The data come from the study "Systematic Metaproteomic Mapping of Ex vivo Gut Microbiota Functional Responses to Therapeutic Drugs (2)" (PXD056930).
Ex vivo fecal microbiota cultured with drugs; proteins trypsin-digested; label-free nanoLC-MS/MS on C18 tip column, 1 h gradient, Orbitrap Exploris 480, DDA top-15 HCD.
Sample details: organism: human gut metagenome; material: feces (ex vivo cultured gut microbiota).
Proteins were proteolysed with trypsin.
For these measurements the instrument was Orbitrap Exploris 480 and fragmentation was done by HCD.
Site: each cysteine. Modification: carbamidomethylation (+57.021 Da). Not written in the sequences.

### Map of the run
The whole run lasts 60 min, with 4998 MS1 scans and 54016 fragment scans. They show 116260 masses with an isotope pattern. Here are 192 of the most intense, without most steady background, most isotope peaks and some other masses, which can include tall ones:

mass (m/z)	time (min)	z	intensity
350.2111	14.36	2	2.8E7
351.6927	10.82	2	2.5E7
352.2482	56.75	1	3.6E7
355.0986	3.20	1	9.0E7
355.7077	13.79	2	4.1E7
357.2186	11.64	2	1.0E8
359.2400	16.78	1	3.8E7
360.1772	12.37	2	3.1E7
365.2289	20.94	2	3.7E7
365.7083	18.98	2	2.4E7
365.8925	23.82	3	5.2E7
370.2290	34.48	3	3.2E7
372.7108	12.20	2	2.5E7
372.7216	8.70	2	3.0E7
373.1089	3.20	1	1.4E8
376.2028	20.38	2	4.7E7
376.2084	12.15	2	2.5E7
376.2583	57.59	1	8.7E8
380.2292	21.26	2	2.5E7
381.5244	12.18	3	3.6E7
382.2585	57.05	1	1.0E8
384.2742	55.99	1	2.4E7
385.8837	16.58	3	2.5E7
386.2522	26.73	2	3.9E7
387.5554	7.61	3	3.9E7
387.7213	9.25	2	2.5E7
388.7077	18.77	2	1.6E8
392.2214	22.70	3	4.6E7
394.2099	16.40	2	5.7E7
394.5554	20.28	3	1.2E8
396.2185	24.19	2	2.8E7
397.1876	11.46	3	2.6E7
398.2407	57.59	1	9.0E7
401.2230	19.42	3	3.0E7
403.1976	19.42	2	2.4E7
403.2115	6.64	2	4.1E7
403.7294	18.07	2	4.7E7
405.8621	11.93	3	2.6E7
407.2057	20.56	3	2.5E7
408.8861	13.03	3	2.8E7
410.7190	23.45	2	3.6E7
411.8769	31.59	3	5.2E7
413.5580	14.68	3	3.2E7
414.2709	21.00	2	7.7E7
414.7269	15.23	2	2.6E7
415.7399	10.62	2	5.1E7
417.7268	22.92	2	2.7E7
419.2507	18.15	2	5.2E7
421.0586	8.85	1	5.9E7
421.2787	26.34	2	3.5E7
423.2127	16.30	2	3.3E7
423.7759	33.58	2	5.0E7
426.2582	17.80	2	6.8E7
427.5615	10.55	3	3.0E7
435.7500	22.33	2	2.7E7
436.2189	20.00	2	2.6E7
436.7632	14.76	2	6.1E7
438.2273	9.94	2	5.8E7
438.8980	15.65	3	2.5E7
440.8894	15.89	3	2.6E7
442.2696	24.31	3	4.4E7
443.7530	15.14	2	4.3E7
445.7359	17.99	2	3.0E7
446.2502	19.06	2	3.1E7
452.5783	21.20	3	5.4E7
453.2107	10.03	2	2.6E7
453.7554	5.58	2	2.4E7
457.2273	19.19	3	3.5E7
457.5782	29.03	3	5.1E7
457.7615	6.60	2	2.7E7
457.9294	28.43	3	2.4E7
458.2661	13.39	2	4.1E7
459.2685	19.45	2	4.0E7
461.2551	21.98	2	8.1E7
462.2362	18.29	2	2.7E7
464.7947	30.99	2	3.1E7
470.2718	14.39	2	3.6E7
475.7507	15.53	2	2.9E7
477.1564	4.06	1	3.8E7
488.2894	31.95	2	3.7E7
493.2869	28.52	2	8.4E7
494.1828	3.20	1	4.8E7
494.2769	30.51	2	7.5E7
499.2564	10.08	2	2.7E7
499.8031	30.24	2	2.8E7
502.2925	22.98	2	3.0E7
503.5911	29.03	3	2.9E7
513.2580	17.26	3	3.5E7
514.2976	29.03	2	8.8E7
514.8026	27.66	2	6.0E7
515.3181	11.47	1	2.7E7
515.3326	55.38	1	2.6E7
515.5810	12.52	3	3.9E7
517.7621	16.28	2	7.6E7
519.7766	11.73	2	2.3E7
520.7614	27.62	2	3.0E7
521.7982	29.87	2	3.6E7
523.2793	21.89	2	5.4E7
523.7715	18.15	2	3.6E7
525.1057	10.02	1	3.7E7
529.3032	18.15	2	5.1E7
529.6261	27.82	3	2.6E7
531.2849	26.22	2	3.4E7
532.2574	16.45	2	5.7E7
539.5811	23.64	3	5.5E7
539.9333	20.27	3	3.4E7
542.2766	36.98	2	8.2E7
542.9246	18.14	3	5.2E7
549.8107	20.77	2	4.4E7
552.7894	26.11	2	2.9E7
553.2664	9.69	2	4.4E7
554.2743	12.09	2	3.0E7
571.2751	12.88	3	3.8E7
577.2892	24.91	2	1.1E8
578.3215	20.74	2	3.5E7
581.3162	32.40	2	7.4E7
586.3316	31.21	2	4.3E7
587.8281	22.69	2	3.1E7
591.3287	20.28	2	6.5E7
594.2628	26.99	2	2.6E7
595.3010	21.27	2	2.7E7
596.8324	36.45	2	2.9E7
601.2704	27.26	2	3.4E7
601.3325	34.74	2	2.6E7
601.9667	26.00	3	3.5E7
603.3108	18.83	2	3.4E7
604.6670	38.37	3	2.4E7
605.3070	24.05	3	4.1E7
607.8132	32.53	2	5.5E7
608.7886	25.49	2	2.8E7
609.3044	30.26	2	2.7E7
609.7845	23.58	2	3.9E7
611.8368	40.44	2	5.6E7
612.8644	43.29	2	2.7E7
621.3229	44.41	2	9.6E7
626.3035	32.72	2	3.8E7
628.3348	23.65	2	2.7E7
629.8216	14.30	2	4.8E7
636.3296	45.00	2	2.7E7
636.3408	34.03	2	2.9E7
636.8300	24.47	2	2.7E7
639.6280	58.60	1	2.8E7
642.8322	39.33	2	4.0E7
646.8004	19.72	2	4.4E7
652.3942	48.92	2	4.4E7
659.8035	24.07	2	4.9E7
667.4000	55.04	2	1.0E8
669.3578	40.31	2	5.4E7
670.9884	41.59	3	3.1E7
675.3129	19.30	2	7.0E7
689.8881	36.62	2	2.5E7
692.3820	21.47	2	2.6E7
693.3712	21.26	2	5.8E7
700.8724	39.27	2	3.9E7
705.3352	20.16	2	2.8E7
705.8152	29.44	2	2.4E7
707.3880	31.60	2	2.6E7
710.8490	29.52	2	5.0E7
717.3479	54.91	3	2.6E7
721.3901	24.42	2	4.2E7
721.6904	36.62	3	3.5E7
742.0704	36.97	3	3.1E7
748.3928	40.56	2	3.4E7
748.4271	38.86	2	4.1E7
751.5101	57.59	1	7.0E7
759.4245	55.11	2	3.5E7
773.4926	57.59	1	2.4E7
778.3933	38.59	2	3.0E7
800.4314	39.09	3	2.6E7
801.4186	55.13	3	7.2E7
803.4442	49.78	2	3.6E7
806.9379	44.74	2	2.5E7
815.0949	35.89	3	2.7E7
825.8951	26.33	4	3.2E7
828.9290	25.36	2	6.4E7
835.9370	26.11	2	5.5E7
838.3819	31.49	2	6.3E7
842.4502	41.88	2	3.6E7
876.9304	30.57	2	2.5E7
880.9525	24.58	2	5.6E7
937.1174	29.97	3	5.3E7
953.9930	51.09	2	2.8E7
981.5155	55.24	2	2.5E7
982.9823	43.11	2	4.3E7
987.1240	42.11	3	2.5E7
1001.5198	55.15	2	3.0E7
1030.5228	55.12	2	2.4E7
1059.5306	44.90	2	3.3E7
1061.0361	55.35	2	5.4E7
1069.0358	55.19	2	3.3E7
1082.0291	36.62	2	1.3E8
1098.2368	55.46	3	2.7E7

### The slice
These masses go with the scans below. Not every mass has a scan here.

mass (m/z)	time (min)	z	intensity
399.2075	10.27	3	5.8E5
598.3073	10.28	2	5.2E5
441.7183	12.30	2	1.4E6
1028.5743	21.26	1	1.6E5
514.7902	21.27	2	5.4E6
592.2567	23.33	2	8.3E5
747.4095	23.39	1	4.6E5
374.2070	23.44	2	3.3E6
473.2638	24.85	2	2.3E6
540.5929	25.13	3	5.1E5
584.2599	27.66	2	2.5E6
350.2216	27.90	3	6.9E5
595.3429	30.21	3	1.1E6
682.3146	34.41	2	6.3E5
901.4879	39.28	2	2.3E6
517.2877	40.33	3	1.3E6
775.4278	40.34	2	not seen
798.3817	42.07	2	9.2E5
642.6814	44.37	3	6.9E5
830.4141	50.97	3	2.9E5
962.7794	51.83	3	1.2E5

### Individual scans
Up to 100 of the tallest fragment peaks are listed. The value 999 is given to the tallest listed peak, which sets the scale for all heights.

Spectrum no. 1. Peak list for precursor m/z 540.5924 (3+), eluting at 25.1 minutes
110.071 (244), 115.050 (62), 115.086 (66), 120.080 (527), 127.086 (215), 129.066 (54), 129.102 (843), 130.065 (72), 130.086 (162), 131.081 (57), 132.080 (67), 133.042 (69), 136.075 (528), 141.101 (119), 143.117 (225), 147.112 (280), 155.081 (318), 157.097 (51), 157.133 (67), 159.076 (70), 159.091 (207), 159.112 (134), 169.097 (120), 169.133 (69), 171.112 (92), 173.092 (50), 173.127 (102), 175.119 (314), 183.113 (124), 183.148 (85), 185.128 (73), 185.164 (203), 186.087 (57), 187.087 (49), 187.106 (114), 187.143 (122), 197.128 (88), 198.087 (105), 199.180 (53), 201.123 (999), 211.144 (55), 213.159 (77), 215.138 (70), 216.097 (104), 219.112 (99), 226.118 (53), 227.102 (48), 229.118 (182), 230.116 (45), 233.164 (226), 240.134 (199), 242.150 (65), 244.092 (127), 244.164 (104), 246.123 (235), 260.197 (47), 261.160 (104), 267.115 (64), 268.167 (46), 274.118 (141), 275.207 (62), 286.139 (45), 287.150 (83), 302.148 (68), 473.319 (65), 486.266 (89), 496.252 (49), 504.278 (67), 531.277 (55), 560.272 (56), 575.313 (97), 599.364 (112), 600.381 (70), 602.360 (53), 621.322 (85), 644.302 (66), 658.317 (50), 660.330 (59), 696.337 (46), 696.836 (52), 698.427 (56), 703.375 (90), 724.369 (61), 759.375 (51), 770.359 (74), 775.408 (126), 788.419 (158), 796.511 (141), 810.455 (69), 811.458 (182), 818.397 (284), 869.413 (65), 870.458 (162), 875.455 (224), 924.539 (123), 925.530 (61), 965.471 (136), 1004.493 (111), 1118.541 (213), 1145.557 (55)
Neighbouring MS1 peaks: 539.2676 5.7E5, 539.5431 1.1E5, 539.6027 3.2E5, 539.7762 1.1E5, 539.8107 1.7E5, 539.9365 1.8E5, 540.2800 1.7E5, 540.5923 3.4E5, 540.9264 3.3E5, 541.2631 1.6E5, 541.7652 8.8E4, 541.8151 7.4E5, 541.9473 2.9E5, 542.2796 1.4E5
Putative peptide: DLSWNESGEEAVRK (prob. 0.98)
Ions assigned: 147.112 y1 +K; 473.319 y4 +AVR; 602.360 y5 +E; 788.419 y7 +GE; 875.455 y8 +S; 1004.493 y9 +E; 1118.541 y10 +N; 229.118 b2 +DL; 129.102 y1-H2O; 130.086 y1-NH3; 644.302 y11-NH3^2; 201.123 a2; 159.091 immonium W

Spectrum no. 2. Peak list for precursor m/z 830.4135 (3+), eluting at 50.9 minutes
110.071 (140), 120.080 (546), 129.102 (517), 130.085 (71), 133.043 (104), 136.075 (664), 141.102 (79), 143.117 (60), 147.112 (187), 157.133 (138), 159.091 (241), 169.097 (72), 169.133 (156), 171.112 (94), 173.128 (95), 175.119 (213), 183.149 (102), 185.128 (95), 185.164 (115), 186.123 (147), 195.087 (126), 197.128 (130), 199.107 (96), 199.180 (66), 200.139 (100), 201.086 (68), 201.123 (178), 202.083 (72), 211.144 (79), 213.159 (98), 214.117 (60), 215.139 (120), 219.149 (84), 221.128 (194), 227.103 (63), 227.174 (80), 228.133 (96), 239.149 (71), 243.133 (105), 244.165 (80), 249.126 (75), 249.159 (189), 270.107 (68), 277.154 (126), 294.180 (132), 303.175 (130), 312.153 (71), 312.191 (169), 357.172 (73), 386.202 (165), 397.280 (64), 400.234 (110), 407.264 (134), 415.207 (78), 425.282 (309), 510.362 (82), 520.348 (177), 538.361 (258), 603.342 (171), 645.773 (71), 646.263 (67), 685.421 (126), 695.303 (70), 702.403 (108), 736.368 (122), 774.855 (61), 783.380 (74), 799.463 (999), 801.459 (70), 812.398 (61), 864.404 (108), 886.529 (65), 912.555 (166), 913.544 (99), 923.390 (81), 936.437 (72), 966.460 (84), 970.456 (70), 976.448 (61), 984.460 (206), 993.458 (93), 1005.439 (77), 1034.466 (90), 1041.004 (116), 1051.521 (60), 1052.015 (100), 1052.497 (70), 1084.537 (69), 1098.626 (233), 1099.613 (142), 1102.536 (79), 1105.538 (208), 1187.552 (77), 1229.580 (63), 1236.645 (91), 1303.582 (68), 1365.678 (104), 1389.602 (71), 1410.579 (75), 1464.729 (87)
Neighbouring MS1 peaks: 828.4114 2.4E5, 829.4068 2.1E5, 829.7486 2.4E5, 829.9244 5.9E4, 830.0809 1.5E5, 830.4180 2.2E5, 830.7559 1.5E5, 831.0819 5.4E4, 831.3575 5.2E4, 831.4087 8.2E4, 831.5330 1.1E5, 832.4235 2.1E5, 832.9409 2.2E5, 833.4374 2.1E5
Putative peptide: GKAEPGDKTMCDVW[Oxidation]VPVVESLR (prob. 0.60) or GKAEPGDKTM[Oxidation]CDVWVPVVESLR (prob. 0.30)
The site of the modification is ambiguous.
Ions assigned (top candidate): 175.119 y1 +R; 603.342 y5; 702.403 y6 +V; 799.463 y7 +P; 400.234 y7^2; 1052.497 y18^2; 186.123 b2 +GK; 386.202 b4 +AE; 783.380 b8; 645.773 b12^2; 1389.602 b13 +V; 695.303 b13^2; 993.458 b18^2; 966.460 y16-H2O^2; 169.097 b2-NH3; 239.149 b3-H2O; 120.080 b3-H2O^2; 984.460 b18-H2O^2; 270.107 internal-PGD; 133.043 immonium C(cam); 159.091 immonium W

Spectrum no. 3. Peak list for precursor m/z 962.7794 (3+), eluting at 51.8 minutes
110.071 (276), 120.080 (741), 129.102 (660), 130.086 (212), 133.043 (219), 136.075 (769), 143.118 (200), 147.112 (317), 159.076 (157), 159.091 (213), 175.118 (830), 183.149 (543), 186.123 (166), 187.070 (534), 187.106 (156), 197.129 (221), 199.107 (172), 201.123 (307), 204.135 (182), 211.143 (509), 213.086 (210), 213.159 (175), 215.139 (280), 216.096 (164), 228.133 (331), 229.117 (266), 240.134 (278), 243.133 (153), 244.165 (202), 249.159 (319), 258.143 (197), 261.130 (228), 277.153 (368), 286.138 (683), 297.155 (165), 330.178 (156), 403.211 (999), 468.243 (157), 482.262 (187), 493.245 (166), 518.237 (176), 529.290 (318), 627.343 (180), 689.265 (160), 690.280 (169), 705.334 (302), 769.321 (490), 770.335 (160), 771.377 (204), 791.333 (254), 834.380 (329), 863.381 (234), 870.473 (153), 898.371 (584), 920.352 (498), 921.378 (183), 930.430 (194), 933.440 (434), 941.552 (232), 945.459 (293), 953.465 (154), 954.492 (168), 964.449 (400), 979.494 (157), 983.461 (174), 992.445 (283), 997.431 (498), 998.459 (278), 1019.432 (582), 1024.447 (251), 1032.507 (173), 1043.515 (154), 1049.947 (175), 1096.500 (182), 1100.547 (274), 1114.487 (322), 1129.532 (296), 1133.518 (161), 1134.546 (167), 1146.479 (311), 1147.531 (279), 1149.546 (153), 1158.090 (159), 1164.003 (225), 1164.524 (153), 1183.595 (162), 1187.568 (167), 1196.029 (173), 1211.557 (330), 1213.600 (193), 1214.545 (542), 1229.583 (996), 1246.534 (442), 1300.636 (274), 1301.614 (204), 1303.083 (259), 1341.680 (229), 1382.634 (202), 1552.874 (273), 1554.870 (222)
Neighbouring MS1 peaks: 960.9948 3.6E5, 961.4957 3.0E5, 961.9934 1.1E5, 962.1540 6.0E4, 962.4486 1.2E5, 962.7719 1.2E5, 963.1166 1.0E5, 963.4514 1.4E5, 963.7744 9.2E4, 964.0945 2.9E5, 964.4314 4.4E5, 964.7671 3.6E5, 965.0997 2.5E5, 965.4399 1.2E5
Putative peptide: YLLSFLPSNNM[Oxidation]ECAPIVETGDDPMR isolated at M+1 (prob. 0.85)
Ions assigned: 175.118 y1 +R; 403.211 y3 +PM; 518.237 y4 +D; 690.280 y6 +GD; 791.333 y7 +T; 1019.432 y9 +VE; 1229.583 y11 +PI; 277.153 b2 +YL; 1211.557 y11-H2O; 1196.029 y21-H2O^2; 249.159 a2; 120.080 immonium F; 133.043 immonium C(cam); 136.075 immonium Y

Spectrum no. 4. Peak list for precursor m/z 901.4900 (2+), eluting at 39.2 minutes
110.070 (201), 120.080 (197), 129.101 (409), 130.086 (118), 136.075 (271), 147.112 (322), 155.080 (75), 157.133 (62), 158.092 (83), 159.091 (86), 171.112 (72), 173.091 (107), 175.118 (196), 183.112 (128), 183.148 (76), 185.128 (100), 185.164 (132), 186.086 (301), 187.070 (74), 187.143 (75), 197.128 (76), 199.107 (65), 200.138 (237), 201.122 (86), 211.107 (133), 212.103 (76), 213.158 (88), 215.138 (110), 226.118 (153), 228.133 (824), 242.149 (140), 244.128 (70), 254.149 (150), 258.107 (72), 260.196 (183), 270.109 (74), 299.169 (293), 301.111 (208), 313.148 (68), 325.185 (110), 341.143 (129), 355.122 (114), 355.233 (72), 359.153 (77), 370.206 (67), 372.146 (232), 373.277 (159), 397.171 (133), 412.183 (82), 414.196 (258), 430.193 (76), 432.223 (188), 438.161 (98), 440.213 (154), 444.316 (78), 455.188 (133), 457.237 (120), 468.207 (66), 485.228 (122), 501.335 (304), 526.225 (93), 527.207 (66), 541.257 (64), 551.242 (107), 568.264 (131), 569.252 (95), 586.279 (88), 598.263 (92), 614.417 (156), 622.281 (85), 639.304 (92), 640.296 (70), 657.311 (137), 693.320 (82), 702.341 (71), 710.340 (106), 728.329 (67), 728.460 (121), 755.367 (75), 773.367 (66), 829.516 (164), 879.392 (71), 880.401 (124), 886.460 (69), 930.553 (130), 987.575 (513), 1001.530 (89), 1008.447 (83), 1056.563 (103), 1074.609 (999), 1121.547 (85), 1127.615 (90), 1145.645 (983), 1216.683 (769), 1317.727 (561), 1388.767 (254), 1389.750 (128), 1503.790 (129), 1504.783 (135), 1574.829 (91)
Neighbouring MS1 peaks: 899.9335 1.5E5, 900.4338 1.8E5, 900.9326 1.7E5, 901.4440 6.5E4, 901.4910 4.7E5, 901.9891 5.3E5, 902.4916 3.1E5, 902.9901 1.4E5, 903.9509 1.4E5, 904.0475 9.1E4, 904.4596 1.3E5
Putative peptide: LNADATAASGTTNLGALLK (prob. 0.99)
Ions assigned: 147.112 y1 +K; 260.196 y2 +L; 373.277 y3 +L; 444.316 y4 +A; 501.335 y5 +G; 614.417 y6 +L; 728.460 y7 +N; 829.516 y8 +T; 930.553 y9 +T; 987.575 y10 +G; 1074.609 y11 +S; 1145.645 y12 +A; 1216.683 y13 +A; 1317.727 y14 +T; 1388.767 y15 +A; 1503.790 y16 +D; 1574.829 y17 +A; 228.133 b2 +LN; 299.169 b3 +A; 414.196 b4 +D; 485.228 b5 +A; 586.279 b6 +T; 657.311 b7 +A; 129.101 y1-H2O; 130.086 y1-NH3; 211.107 b2-NH3; 397.171 b4-NH3; 468.207 b5-NH3; 568.264 b6-H2O; 569.252 b6-NH3; 639.304 b7-H2O; 640.296 b7-NH3; 710.340 b8-H2O; 200.138 a2; 457.237 a5; 155.080 internal-AT-H2O; 157.133 internal-AL-CO; 158.092 internal-NA-CO; 171.112 internal-LG; 173.091 internal-AT; 185.128 internal-AL; 186.086 internal-NA; 187.070 internal-AD; 226.118 internal-ATA-H2O; 242.149 internal-LGA; 244.128 internal-ATA; 258.107 internal-ADA; 301.111 internal-NAD; 355.233 internal-LGAL; 359.153 internal-ADAT; 372.146 internal-NADA; 1504.783 y16+i

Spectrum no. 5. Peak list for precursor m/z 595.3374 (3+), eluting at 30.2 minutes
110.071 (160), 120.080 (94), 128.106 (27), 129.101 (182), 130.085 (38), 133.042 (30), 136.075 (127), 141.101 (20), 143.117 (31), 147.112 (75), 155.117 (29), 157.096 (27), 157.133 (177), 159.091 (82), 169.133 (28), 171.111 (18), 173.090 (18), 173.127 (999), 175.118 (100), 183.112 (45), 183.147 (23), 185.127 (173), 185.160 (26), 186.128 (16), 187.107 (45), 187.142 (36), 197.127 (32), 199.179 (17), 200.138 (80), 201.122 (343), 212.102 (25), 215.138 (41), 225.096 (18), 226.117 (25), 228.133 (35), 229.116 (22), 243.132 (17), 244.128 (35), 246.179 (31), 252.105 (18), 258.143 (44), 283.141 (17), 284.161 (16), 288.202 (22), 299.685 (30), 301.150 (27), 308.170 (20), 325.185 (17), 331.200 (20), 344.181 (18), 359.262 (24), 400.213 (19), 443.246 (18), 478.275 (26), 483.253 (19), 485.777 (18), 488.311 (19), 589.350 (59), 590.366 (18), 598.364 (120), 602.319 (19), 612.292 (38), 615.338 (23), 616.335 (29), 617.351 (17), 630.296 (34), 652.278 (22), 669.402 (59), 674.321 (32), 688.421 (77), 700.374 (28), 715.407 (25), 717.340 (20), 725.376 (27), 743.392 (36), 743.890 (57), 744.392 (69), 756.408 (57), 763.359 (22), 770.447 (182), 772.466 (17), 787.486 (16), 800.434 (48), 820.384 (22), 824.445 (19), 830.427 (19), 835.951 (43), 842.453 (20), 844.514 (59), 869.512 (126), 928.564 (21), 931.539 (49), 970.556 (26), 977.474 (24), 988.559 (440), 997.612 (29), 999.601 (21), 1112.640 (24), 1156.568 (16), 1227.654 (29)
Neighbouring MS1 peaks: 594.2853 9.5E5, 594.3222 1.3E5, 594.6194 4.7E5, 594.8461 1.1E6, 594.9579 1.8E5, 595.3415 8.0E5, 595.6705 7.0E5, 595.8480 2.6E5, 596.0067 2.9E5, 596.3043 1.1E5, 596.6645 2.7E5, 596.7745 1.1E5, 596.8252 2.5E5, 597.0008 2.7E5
Putative peptide: IALSTADDKVTAPVNIR (prob. 0.99)
Ions assigned: 175.118 y1 +R; 288.202 y2 +I; 598.364 y5 +PVN; 299.685 y5^2; 669.402 y6 +A; 770.447 y7 +T; 869.512 y8 +V; 997.612 y9 +K; 1112.640 y10 +D; 1227.654 y11 +D; 700.374 y13^2 +TA; 743.890 y14^2 +S; 800.434 y15^2 +L; 835.951 y16^2 +A; 185.127 b2 +IA; 157.133 a2; 744.392 y14^2+i

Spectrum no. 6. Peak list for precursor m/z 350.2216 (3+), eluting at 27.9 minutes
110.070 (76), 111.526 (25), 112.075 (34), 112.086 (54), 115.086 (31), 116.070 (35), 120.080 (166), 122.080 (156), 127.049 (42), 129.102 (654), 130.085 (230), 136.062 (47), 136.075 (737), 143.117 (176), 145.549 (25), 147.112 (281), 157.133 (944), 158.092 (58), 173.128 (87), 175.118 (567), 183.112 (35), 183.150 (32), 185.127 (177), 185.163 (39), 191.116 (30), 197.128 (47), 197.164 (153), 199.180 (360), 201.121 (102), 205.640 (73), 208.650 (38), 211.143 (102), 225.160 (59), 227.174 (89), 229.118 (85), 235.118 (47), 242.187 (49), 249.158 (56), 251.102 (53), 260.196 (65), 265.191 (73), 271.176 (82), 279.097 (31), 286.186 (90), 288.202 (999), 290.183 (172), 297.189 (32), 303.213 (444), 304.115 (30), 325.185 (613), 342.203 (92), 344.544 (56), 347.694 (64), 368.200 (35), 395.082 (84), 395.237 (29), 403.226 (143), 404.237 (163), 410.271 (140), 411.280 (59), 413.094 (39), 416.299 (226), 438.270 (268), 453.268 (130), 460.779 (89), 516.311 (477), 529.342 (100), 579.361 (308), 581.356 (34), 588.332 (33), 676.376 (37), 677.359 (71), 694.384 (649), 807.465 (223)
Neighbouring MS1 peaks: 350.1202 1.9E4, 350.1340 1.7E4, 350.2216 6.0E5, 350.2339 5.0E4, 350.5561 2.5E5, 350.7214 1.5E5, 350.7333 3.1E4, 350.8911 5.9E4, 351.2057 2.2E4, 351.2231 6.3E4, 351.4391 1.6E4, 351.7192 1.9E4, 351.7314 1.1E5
Putative peptide: KLLDYLKR (prob. 0.99)
Ions assigned: 175.118 y1 +R; 303.213 y2 +K; 416.299 y3 +L; 208.650 y3^2; 579.361 y4 +Y; 290.183 y4^2; 694.384 y5 +D; 347.694 y5^2; 807.465 y6 +L; 404.237 y6^2; 460.779 y7^2 +L; 242.187 b2 +KL; 158.092 y1-NH3; 286.186 y2-NH3; 676.376 y5-H2O; 677.359 y5-NH3; 395.237 y6-H2O^2; 225.160 b2-NH3; 453.268 b4-NH3; 344.544 p-NH3^3; 342.203 internal-LLD; 112.086 immonium R-NH3; 136.075 immonium Y

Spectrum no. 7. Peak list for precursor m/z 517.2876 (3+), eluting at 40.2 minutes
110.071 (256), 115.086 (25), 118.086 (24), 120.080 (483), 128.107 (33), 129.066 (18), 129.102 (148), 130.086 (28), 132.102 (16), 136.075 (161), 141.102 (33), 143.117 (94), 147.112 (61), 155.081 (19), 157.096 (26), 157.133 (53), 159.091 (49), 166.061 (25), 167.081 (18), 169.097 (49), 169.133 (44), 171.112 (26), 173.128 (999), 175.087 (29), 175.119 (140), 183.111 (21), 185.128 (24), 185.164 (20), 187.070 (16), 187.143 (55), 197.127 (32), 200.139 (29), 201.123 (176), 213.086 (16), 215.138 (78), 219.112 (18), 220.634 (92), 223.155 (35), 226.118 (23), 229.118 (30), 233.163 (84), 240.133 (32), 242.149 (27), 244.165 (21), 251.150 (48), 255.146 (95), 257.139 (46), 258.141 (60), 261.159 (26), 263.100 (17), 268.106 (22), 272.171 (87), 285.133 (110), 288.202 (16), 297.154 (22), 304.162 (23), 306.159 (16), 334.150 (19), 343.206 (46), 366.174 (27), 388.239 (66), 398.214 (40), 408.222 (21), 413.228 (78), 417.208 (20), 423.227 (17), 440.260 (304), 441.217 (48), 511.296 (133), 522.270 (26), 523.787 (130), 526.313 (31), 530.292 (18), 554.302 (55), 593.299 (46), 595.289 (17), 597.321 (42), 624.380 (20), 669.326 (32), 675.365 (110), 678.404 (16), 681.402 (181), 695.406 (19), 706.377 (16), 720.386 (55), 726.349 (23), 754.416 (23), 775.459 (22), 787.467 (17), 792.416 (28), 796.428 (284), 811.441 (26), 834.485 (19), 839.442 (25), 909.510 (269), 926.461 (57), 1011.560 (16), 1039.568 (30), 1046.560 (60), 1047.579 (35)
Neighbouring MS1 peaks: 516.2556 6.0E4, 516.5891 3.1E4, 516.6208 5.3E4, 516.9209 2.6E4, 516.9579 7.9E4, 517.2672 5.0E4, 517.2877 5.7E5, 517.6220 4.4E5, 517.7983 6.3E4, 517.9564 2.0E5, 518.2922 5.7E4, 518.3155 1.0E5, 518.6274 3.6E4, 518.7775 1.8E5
Putative peptide: SLGVFHLDGIAPAPR (prob. 0.99)
Ions assigned: 175.119 y1 +R; 272.171 y2 +P; 343.206 y3 +A; 440.260 y4 +P; 220.634 y4^2; 511.296 y5 +A; 624.380 y6 +I; 681.402 y7 +G; 796.428 y8 +D; 909.510 y9 +L; 1046.560 y10 +H; 523.787 y10^2; 597.321 y11^2 +F; 675.365 y13^2 +GV; 201.123 b2 +SL; 258.141 b3 +G; 754.416 b7; 926.461 b9 +DG; 1039.568 b10 +I; 255.146 y2-NH3; 423.227 y4-NH3; 183.111 b2-H2O; 240.133 b3-H2O; 173.128 a2; 1011.560 a10; 129.102 internal-GV-CO; 141.102 internal-AP-CO; 143.117 internal-LG-CO; 157.096 internal-GV; 157.133 internal-IA-CO; 169.097 internal-AP; 171.112 internal-LG; 185.128 internal-IA; 223.155 internal-HL-CO; 229.118 internal-LD; 242.149 internal-GIA; 251.150 internal-HL; 257.139 internal-FH-CO; 285.133 internal-FH; 304.162 internal-GVF; 366.174 internal-HLD; 398.214 internal-FHL; 110.071 immonium H; 120.080 immonium F

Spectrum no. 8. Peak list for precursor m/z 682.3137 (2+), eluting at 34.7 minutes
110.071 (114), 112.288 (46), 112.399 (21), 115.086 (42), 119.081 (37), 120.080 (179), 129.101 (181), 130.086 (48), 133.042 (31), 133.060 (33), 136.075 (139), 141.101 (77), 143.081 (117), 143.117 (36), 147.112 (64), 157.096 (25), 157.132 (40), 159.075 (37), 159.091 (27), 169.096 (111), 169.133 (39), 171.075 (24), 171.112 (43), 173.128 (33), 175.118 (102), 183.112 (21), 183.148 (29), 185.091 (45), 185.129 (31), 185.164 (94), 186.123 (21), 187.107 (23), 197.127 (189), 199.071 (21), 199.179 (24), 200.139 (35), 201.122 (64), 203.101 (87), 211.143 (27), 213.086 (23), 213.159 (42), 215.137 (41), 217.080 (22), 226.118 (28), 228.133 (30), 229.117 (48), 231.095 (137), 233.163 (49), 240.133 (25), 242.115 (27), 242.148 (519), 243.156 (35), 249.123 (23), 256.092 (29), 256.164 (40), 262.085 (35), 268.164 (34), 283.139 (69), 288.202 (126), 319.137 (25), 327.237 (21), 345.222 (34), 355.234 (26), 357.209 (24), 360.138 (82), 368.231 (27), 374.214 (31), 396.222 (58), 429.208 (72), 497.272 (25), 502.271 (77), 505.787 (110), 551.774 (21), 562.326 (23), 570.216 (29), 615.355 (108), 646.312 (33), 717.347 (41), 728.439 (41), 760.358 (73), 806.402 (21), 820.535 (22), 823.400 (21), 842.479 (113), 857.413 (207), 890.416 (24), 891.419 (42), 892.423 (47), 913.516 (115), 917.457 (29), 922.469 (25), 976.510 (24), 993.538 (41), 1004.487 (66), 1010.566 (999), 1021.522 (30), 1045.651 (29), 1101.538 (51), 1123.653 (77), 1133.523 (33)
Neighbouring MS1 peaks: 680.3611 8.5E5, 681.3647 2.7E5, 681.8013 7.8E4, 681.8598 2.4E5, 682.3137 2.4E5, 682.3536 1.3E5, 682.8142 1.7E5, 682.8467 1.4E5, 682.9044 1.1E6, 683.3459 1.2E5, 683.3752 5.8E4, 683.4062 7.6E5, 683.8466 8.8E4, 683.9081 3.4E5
Putative peptide: TEEFPPMEDIR (prob. 0.99)
Ions assigned: 175.118 y1 +R; 288.202 y2 +I; 760.358 y6; 857.413 y7 +P; 429.208 y7^2; 1004.487 y8 +F; 1133.523 y9 +E; 231.095 b2 +TE; 360.138 b3 +E; 213.086 b2-H2O; 203.101 a2; 120.080 immonium F
Another precursor seems to contribute: AAVLPANLIQAQR, 2+, precursor 682.90. Ions: 143.081 b2; 242.148 b3; 355.234 b4; 374.214 y3; 502.271 y4; 615.355 y5; 728.439 y6; 842.479 y7; 913.516 y8; 1010.566 y9; 1123.653 y10

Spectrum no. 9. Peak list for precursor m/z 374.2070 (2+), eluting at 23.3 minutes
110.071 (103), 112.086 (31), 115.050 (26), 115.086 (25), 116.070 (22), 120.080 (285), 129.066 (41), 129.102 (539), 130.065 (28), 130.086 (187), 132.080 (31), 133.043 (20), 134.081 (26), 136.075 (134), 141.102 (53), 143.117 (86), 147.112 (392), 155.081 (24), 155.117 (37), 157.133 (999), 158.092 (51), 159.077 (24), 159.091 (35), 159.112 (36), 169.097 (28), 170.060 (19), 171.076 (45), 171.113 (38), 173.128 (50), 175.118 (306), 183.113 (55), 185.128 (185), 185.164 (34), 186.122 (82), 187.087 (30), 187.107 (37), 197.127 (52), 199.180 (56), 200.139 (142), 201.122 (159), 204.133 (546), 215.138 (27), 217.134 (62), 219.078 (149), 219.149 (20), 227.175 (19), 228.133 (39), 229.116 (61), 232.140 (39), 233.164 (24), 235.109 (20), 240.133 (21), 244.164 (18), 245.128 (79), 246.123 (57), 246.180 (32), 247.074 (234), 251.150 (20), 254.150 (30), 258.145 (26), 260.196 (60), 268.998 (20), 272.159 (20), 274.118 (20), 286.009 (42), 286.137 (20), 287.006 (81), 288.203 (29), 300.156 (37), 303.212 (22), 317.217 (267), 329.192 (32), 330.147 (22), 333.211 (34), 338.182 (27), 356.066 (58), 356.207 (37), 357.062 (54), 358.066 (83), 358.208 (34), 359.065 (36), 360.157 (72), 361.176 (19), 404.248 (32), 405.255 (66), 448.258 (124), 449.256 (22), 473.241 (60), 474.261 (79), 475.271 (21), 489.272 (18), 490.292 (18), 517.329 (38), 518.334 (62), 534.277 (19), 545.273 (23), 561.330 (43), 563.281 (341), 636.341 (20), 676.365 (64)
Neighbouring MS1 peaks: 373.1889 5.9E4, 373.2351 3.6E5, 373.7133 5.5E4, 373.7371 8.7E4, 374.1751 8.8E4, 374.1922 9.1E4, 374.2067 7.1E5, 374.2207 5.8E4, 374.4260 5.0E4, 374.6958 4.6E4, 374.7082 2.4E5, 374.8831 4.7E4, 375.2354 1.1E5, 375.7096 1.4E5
Putative peptide: ALDMLGK (prob. 0.90)
Ions assigned: 147.112 y1 +K; 204.133 y2 +G; 317.217 y3 +L; 448.258 y4 +M; 563.281 y5 +D; 676.365 y6 +L; 185.128 b2 +AL; 300.156 b3 +D; 129.102 y1-H2O; 130.086 y1-NH3; 186.122 y2-H2O; 187.107 y2-NH3; 545.273 y5-H2O; 157.133 a2; 272.159 a3; 360.157 internal-LDM; 473.241 internal-LDML

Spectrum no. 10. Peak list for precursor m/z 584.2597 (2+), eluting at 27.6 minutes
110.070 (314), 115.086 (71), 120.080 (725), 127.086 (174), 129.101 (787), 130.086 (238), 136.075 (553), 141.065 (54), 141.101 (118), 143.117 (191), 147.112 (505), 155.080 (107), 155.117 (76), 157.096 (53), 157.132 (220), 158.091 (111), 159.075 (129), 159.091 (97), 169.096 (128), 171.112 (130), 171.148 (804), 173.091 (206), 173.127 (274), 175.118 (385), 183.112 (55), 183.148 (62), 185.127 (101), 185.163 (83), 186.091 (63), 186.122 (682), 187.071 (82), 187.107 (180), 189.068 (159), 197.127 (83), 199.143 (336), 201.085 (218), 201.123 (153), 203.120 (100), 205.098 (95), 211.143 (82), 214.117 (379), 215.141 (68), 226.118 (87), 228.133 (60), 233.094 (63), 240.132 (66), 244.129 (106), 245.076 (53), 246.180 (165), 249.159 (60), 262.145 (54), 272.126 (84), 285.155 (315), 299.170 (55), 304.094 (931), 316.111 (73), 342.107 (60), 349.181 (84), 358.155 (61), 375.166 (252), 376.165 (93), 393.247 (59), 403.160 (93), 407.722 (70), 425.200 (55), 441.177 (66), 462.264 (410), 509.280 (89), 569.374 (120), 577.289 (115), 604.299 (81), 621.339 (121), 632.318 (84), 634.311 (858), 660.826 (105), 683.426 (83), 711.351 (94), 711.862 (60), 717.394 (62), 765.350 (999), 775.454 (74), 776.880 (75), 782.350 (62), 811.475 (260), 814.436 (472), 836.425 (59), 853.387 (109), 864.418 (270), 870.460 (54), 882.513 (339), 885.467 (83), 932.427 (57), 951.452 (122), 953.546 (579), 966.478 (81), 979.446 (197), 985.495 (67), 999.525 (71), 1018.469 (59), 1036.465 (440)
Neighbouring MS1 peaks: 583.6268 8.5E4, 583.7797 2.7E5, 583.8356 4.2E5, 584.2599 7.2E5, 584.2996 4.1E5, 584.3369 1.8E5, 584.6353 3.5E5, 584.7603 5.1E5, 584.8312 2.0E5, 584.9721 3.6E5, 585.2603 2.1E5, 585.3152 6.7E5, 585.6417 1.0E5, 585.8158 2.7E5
Putative peptide: MGDVMGDLSSR (prob. 0.99)
Ions assigned: 175.118 y1 +R; 349.181 y3 +SS; 462.264 y4 +L; 577.289 y5 +D; 634.311 y6 +G; 765.350 y7 +M; 864.418 y8 +V; 979.446 y9 +D; 1036.465 y10 +G; 189.068 b2 +MG; 304.094 b3 +D; 403.160 b4 +V; 158.091 y1-NH3; 375.166 a4
Another precursor seems to contribute: VVMTGPSKDNTPMFVK, 3+, precursor 584.30. Ions: 147.112 y1; 199.143 b2; 246.180 y2; 393.247 y3; 621.339 y5; 836.425 y7; 951.452 y8

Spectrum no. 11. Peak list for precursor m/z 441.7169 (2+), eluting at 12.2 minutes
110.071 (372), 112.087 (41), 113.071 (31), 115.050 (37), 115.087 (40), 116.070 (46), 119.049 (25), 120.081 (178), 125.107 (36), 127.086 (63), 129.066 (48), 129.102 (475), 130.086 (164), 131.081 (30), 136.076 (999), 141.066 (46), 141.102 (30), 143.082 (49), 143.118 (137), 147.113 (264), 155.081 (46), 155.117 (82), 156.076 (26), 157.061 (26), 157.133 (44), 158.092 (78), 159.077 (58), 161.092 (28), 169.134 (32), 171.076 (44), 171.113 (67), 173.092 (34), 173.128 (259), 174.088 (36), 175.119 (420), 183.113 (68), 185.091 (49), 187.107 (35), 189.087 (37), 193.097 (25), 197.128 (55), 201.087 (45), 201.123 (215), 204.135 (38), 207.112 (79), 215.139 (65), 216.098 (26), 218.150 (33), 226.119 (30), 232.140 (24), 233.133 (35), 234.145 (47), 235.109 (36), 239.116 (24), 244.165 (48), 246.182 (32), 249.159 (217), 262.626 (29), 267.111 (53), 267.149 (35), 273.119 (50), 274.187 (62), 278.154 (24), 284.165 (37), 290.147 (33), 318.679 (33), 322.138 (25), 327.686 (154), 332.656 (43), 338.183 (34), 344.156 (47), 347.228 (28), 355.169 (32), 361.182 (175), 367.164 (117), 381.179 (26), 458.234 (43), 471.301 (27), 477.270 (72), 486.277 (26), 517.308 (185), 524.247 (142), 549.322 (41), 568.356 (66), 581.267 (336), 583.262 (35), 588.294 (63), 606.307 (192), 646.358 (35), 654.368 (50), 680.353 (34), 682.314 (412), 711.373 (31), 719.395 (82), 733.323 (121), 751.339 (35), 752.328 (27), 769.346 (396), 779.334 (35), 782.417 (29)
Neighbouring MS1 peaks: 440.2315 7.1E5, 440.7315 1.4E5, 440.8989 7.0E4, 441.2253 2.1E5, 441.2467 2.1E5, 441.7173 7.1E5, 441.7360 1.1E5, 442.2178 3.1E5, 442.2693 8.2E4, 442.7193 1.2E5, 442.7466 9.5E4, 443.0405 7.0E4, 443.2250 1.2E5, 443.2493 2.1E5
Putative peptide: LSTGYADR (prob. 0.99)
Ions assigned: 175.119 y1 +R; 290.147 y2 +D; 361.182 y3 +A; 524.247 y4 +Y; 262.626 y4^2; 581.267 y5 +G; 682.314 y6 +T; 769.346 y7 +S; 201.123 b2 +LS; 158.092 y1-NH3; 273.119 y2-NH3; 344.156 y3-NH3; 332.656 y6-H2O^2; 751.339 y7-H2O; 183.113 b2-H2O; 173.128 a2; 131.081 internal-TG-CO; 141.066 internal-TG-H2O; 159.077 internal-TG; 161.092 internal-ST-CO; 171.076 internal-ST-H2O; 189.087 internal-ST; 207.112 internal-YA-CO; 235.109 internal-YA; 322.138 internal-TGY; 112.087 immonium R-NH3; 136.076 immonium Y

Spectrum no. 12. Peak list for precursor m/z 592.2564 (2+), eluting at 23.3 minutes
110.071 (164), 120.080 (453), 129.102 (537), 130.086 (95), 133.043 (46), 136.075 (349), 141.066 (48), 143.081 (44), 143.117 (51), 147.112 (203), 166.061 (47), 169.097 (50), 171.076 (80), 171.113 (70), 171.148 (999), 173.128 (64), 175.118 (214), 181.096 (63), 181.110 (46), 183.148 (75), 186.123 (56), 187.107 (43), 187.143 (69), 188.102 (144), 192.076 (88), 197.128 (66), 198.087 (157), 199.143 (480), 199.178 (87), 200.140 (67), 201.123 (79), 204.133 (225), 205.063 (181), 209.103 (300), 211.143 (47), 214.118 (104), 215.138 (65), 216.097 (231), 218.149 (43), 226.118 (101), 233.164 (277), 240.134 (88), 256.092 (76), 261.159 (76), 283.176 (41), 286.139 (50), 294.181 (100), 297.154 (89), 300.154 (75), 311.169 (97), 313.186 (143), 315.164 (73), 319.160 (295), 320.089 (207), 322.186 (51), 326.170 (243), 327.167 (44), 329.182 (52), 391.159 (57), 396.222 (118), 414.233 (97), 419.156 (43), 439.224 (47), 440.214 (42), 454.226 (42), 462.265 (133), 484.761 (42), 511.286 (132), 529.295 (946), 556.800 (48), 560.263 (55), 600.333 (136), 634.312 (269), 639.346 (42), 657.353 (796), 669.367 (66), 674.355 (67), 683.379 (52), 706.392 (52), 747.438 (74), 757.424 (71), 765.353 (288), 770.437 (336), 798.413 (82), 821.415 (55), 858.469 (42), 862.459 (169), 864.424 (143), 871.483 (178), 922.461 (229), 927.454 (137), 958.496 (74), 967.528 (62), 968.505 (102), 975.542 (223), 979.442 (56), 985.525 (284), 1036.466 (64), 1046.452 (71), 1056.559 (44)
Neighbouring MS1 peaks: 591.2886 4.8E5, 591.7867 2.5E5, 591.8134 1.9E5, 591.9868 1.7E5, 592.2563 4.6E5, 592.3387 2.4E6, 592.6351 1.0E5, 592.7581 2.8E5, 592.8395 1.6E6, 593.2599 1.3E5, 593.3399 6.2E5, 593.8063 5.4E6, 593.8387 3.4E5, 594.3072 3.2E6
Against scan 10, this peptide measures about 15.99 Da heavier. The peaks in common include that scan's y1, y4, y6, y7, y8, y9 and y10. Shifted by that mass: scan 10's b2 to 205.063, b3 to 320.089, b4 to 419.156.
Putative peptide: M[Oxidation]GDVMGDLSSR (prob. 0.90)
Ions assigned: 175.118 y1 +R; 462.265 y4 +LSS; 634.312 y6 +GD; 765.353 y7 +M; 864.424 y8 +V; 979.442 y9 +D; 1036.466 y10 +G; 205.063 b2 +M[Oxidation]G; 320.089 b3 +D; 419.156 b4 +V; 560.263 y5-NH3; 141.066 b2-CH4SO; 256.092 b3-CH4SO; 391.159 a4
Another precursor seems to contribute: VVNTLGAPIDGK, 2+, precursor 592.34. Ions: 147.112 y1; 199.143 b2; 204.133 y2; 313.186 b3; 319.160 y3; 414.233 b4; 529.295 y5; 600.333 y6; 657.353 y7; 770.437 y8; 871.483 y9; 985.525 y10

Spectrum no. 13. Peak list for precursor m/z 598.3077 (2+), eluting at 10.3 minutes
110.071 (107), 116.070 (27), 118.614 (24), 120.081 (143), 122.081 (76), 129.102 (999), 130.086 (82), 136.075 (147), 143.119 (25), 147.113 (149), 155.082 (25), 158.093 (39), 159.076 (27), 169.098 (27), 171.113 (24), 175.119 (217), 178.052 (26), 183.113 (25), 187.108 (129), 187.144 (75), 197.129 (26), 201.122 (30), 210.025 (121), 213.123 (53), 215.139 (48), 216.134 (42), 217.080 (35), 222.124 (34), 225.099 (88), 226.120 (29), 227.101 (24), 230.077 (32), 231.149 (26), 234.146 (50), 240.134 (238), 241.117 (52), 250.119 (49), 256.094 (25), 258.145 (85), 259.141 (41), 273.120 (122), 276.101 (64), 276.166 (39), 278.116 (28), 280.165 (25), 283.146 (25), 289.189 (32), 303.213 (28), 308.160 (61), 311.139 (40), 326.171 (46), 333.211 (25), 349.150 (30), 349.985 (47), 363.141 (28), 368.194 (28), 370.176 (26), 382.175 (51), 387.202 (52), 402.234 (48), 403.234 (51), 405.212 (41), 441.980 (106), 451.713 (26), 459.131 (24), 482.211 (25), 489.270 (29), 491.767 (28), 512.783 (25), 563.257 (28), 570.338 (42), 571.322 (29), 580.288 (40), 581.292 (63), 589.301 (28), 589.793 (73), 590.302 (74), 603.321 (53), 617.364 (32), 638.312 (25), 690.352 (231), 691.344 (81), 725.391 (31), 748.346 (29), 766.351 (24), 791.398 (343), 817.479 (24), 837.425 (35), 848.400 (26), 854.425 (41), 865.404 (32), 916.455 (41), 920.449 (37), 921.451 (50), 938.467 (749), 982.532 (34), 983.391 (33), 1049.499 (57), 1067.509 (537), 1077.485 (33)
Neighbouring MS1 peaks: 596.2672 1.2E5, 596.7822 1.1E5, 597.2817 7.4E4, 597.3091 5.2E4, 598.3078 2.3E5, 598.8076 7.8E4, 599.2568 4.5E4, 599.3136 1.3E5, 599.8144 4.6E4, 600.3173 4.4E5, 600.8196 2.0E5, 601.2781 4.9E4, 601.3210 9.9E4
Putative peptide: KEFTSNNVTR (prob. 0.99)
Ions assigned: 175.119 y1 +R; 276.166 y2 +T; 603.321 y5 +NNV; 690.352 y6 +S; 791.398 y7 +T; 938.467 y8 +F; 1067.509 y9 +E; 258.145 b2 +KE; 405.212 b3 +F; 920.449 b8; 158.093 y1-NH3; 259.141 y2-NH3; 1049.499 y9-H2O; 240.134 b2-H2O; 241.117 b2-NH3; 387.202 b3-H2O; 589.301 p-H2O^2; 589.793 p-NH3^2; 183.113 internal-VT-H2O; 201.122 internal-VT; 120.081 immonium F

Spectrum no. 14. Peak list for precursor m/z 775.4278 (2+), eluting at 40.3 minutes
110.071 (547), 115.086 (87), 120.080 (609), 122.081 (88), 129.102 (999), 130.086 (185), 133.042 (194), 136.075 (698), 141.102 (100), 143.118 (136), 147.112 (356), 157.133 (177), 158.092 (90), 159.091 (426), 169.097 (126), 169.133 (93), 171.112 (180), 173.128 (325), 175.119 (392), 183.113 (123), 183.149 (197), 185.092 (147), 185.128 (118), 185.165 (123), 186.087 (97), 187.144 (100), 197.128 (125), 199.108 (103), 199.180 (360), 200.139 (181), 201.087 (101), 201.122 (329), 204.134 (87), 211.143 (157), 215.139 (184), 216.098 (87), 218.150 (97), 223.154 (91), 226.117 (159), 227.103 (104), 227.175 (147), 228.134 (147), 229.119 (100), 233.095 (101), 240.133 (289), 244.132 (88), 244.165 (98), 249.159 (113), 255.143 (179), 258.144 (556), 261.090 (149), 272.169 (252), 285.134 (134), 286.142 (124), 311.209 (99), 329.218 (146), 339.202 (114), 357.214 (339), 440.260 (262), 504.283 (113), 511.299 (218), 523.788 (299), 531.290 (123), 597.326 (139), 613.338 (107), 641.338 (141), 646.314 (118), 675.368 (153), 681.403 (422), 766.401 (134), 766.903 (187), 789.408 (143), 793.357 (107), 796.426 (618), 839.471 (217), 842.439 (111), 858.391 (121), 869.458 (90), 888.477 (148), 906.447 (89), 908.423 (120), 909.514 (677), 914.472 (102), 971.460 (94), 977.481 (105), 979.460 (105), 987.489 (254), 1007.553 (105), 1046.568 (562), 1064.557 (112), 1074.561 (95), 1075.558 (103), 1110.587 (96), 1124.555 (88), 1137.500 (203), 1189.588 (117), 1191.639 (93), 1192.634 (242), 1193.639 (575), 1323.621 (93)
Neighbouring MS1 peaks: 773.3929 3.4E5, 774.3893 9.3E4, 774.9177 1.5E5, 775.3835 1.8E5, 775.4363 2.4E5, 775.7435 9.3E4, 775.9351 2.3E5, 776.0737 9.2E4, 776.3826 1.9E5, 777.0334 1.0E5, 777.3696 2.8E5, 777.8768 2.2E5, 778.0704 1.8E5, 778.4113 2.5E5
The same neutral mass as scan 7, at another charge and at about the same time. The peaks in common include that scan's y5, y7, y8, y9, y10, y10^2, y11^2 and y13^2.
Putative peptide: SLGVFHLDGIAPAPR (prob. 0.99)
Ions assigned: 175.119 y1 +R; 272.169 y2 +P; 440.260 y4 +PA; 511.299 y5 +A; 681.403 y7 +GI; 796.426 y8 +D; 909.514 y9 +L; 1046.568 y10 +H; 523.788 y10^2; 1193.639 y11 +F; 597.326 y11^2; 675.368 y13^2 +GV; 201.122 b2 +SL; 258.144 b3 +G; 357.214 b4 +V; 504.283 b5 +F; 641.338 b6 +H; 869.458 b8 +LD; 1110.587 b11 +GIA; 158.092 y1-NH3; 255.143 y2-NH3; 183.113 b2-H2O; 240.133 b3-H2O; 339.202 b4-H2O; 173.128 a2; 329.218 a4; 766.903 p-NH3^2; 141.102 internal-AP-CO; 143.118 internal-LG-CO; 157.133 internal-IA-CO; 169.097 internal-AP; 171.112 internal-LG; 185.128 internal-IA; 229.119 internal-LD; 285.134 internal-FH; 286.142 internal-LDG; 110.071 immonium H; 120.080 immonium F

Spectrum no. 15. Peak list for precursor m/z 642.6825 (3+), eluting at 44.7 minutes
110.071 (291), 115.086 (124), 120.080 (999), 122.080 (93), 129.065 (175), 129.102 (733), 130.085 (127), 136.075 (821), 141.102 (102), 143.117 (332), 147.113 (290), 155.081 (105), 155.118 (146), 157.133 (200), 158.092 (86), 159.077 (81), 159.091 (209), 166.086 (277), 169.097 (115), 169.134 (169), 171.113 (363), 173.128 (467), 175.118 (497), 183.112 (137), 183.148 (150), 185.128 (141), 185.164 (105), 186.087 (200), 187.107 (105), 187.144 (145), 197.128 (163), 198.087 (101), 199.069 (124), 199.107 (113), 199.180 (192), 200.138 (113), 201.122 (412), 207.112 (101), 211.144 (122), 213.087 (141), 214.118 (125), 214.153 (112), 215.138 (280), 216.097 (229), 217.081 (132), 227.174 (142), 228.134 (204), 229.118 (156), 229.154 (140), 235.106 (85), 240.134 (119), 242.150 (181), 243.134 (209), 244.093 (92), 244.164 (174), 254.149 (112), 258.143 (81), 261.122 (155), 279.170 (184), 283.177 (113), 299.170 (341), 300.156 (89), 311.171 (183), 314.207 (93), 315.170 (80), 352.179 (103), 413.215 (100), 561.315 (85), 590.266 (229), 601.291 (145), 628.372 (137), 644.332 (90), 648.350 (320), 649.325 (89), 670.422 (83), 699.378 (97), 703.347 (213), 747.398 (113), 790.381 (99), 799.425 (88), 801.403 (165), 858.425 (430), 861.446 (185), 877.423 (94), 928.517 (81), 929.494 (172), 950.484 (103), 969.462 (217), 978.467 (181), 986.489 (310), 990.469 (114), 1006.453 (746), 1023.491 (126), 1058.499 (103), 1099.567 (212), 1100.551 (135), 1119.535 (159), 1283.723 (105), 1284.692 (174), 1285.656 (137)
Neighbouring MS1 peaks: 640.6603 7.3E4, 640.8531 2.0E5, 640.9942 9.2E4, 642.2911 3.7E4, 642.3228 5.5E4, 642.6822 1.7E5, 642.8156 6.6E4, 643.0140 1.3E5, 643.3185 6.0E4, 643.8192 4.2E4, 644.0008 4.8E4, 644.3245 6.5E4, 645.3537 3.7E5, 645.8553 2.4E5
Putative peptide: AGSISLLGQIQGSLSTHEK (prob. 0.99)
Ions assigned: 147.113 y1 +K; 413.215 y3 +HE; 207.112 y3^2; 601.291 y5 +ST; 801.403 y7 +SL; 858.425 y8 +G; 986.489 y9 +Q; 1099.567 y10 +I; 699.378 y13^2 +LGQ; 799.425 y15^2 +SL; 129.065 b2 +AG; 216.097 b3 +S; 129.102 y1-H2O; 130.085 y1-NH3; 258.143 y2-H2O; 969.462 y9-NH3; 747.398 y14-NH3^2; 198.087 b3-H2O; 311.171 b4-H2O; 110.071 immonium H

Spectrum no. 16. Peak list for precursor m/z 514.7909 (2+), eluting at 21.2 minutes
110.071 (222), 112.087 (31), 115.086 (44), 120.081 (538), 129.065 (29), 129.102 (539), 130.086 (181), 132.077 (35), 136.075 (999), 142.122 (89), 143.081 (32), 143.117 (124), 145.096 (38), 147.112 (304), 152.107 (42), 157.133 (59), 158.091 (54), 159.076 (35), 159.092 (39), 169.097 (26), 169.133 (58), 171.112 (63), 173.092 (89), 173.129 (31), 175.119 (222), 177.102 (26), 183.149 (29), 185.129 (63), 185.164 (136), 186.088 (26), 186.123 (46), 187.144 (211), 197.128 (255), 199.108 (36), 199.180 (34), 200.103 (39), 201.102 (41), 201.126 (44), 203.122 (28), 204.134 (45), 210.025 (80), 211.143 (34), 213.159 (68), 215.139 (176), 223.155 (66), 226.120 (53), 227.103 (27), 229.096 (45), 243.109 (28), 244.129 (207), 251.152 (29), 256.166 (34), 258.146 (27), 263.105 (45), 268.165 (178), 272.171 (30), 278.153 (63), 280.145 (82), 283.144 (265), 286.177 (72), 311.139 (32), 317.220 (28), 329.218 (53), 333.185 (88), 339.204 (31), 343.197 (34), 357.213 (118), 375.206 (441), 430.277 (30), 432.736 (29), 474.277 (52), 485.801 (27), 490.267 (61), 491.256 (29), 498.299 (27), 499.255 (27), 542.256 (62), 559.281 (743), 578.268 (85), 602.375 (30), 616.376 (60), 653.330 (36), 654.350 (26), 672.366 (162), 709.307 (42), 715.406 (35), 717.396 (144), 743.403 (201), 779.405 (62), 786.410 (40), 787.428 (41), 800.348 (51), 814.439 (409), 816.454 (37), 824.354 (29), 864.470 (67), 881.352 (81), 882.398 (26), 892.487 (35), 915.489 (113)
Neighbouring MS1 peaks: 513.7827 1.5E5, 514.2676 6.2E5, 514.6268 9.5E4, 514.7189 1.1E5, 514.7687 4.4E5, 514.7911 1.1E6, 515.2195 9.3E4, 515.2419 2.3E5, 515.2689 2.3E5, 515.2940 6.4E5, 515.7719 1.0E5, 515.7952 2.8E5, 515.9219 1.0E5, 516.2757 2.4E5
Putative peptide: LTAALPETGR (prob. 0.99)
Ions assigned: 175.119 y1 +R; 333.185 y3 +TG; 559.281 y5 +PE; 280.145 y5^2; 672.366 y6 +L; 743.403 y7 +A; 814.439 y8 +A; 915.489 y9 +T; 215.139 b2 +LT; 286.177 b3 +A; 357.213 b4 +A; 158.091 y1-NH3; 542.256 y5-NH3; 654.350 y6-H2O; 197.128 b2-H2O; 268.165 b3-H2O; 339.204 b4-H2O; 187.144 a2; 329.218 a4; 226.120 internal-TAA-H2O; 244.129 internal-TAA; 256.166 internal-AAL; 112.087 immonium R-NH3
Another precursor seems to contribute: YFDKVPMK, 2+, precursor 514.27. Ions: 147.112 y1; 278.153 y2; 311.139 b2; 375.206 y3; 474.277 y4; 653.330 b5; 717.396 y6

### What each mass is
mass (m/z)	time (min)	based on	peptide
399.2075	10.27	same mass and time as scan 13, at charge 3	KEFTSNNVTR
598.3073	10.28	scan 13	KEFTSNNVTR
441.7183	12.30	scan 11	LSTGYADR
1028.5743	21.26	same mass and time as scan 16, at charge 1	LTAALPETGR
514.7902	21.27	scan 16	LTAALPETGR
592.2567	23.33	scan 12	M[Oxidation]GDVMGDLSSR
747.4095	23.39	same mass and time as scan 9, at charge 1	ALDMLGK
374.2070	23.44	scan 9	ALDMLGK
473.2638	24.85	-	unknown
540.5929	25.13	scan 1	DLSWNESGEEAVRK
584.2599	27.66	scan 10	MGDVMGDLSSR
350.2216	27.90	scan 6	KLLDYLKR
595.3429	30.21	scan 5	IALSTADDKVTAPVNIR
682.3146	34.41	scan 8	TEEFPPMEDIR
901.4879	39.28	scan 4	LNADATAASGTTNLGALLK
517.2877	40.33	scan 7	SLGVFHLDGIAPAPR
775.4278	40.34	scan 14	SLGVFHLDGIAPAPR
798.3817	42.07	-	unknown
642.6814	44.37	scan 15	AGSISLLGQIQGSLSTHEK
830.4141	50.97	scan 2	GKAEPGDKTMCDVW[Oxidation]VPVVESLR (site uncertain)
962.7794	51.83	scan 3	YLLSFLPSNNM[Oxidation]ECAPIVETGDDPMR isolated at M+1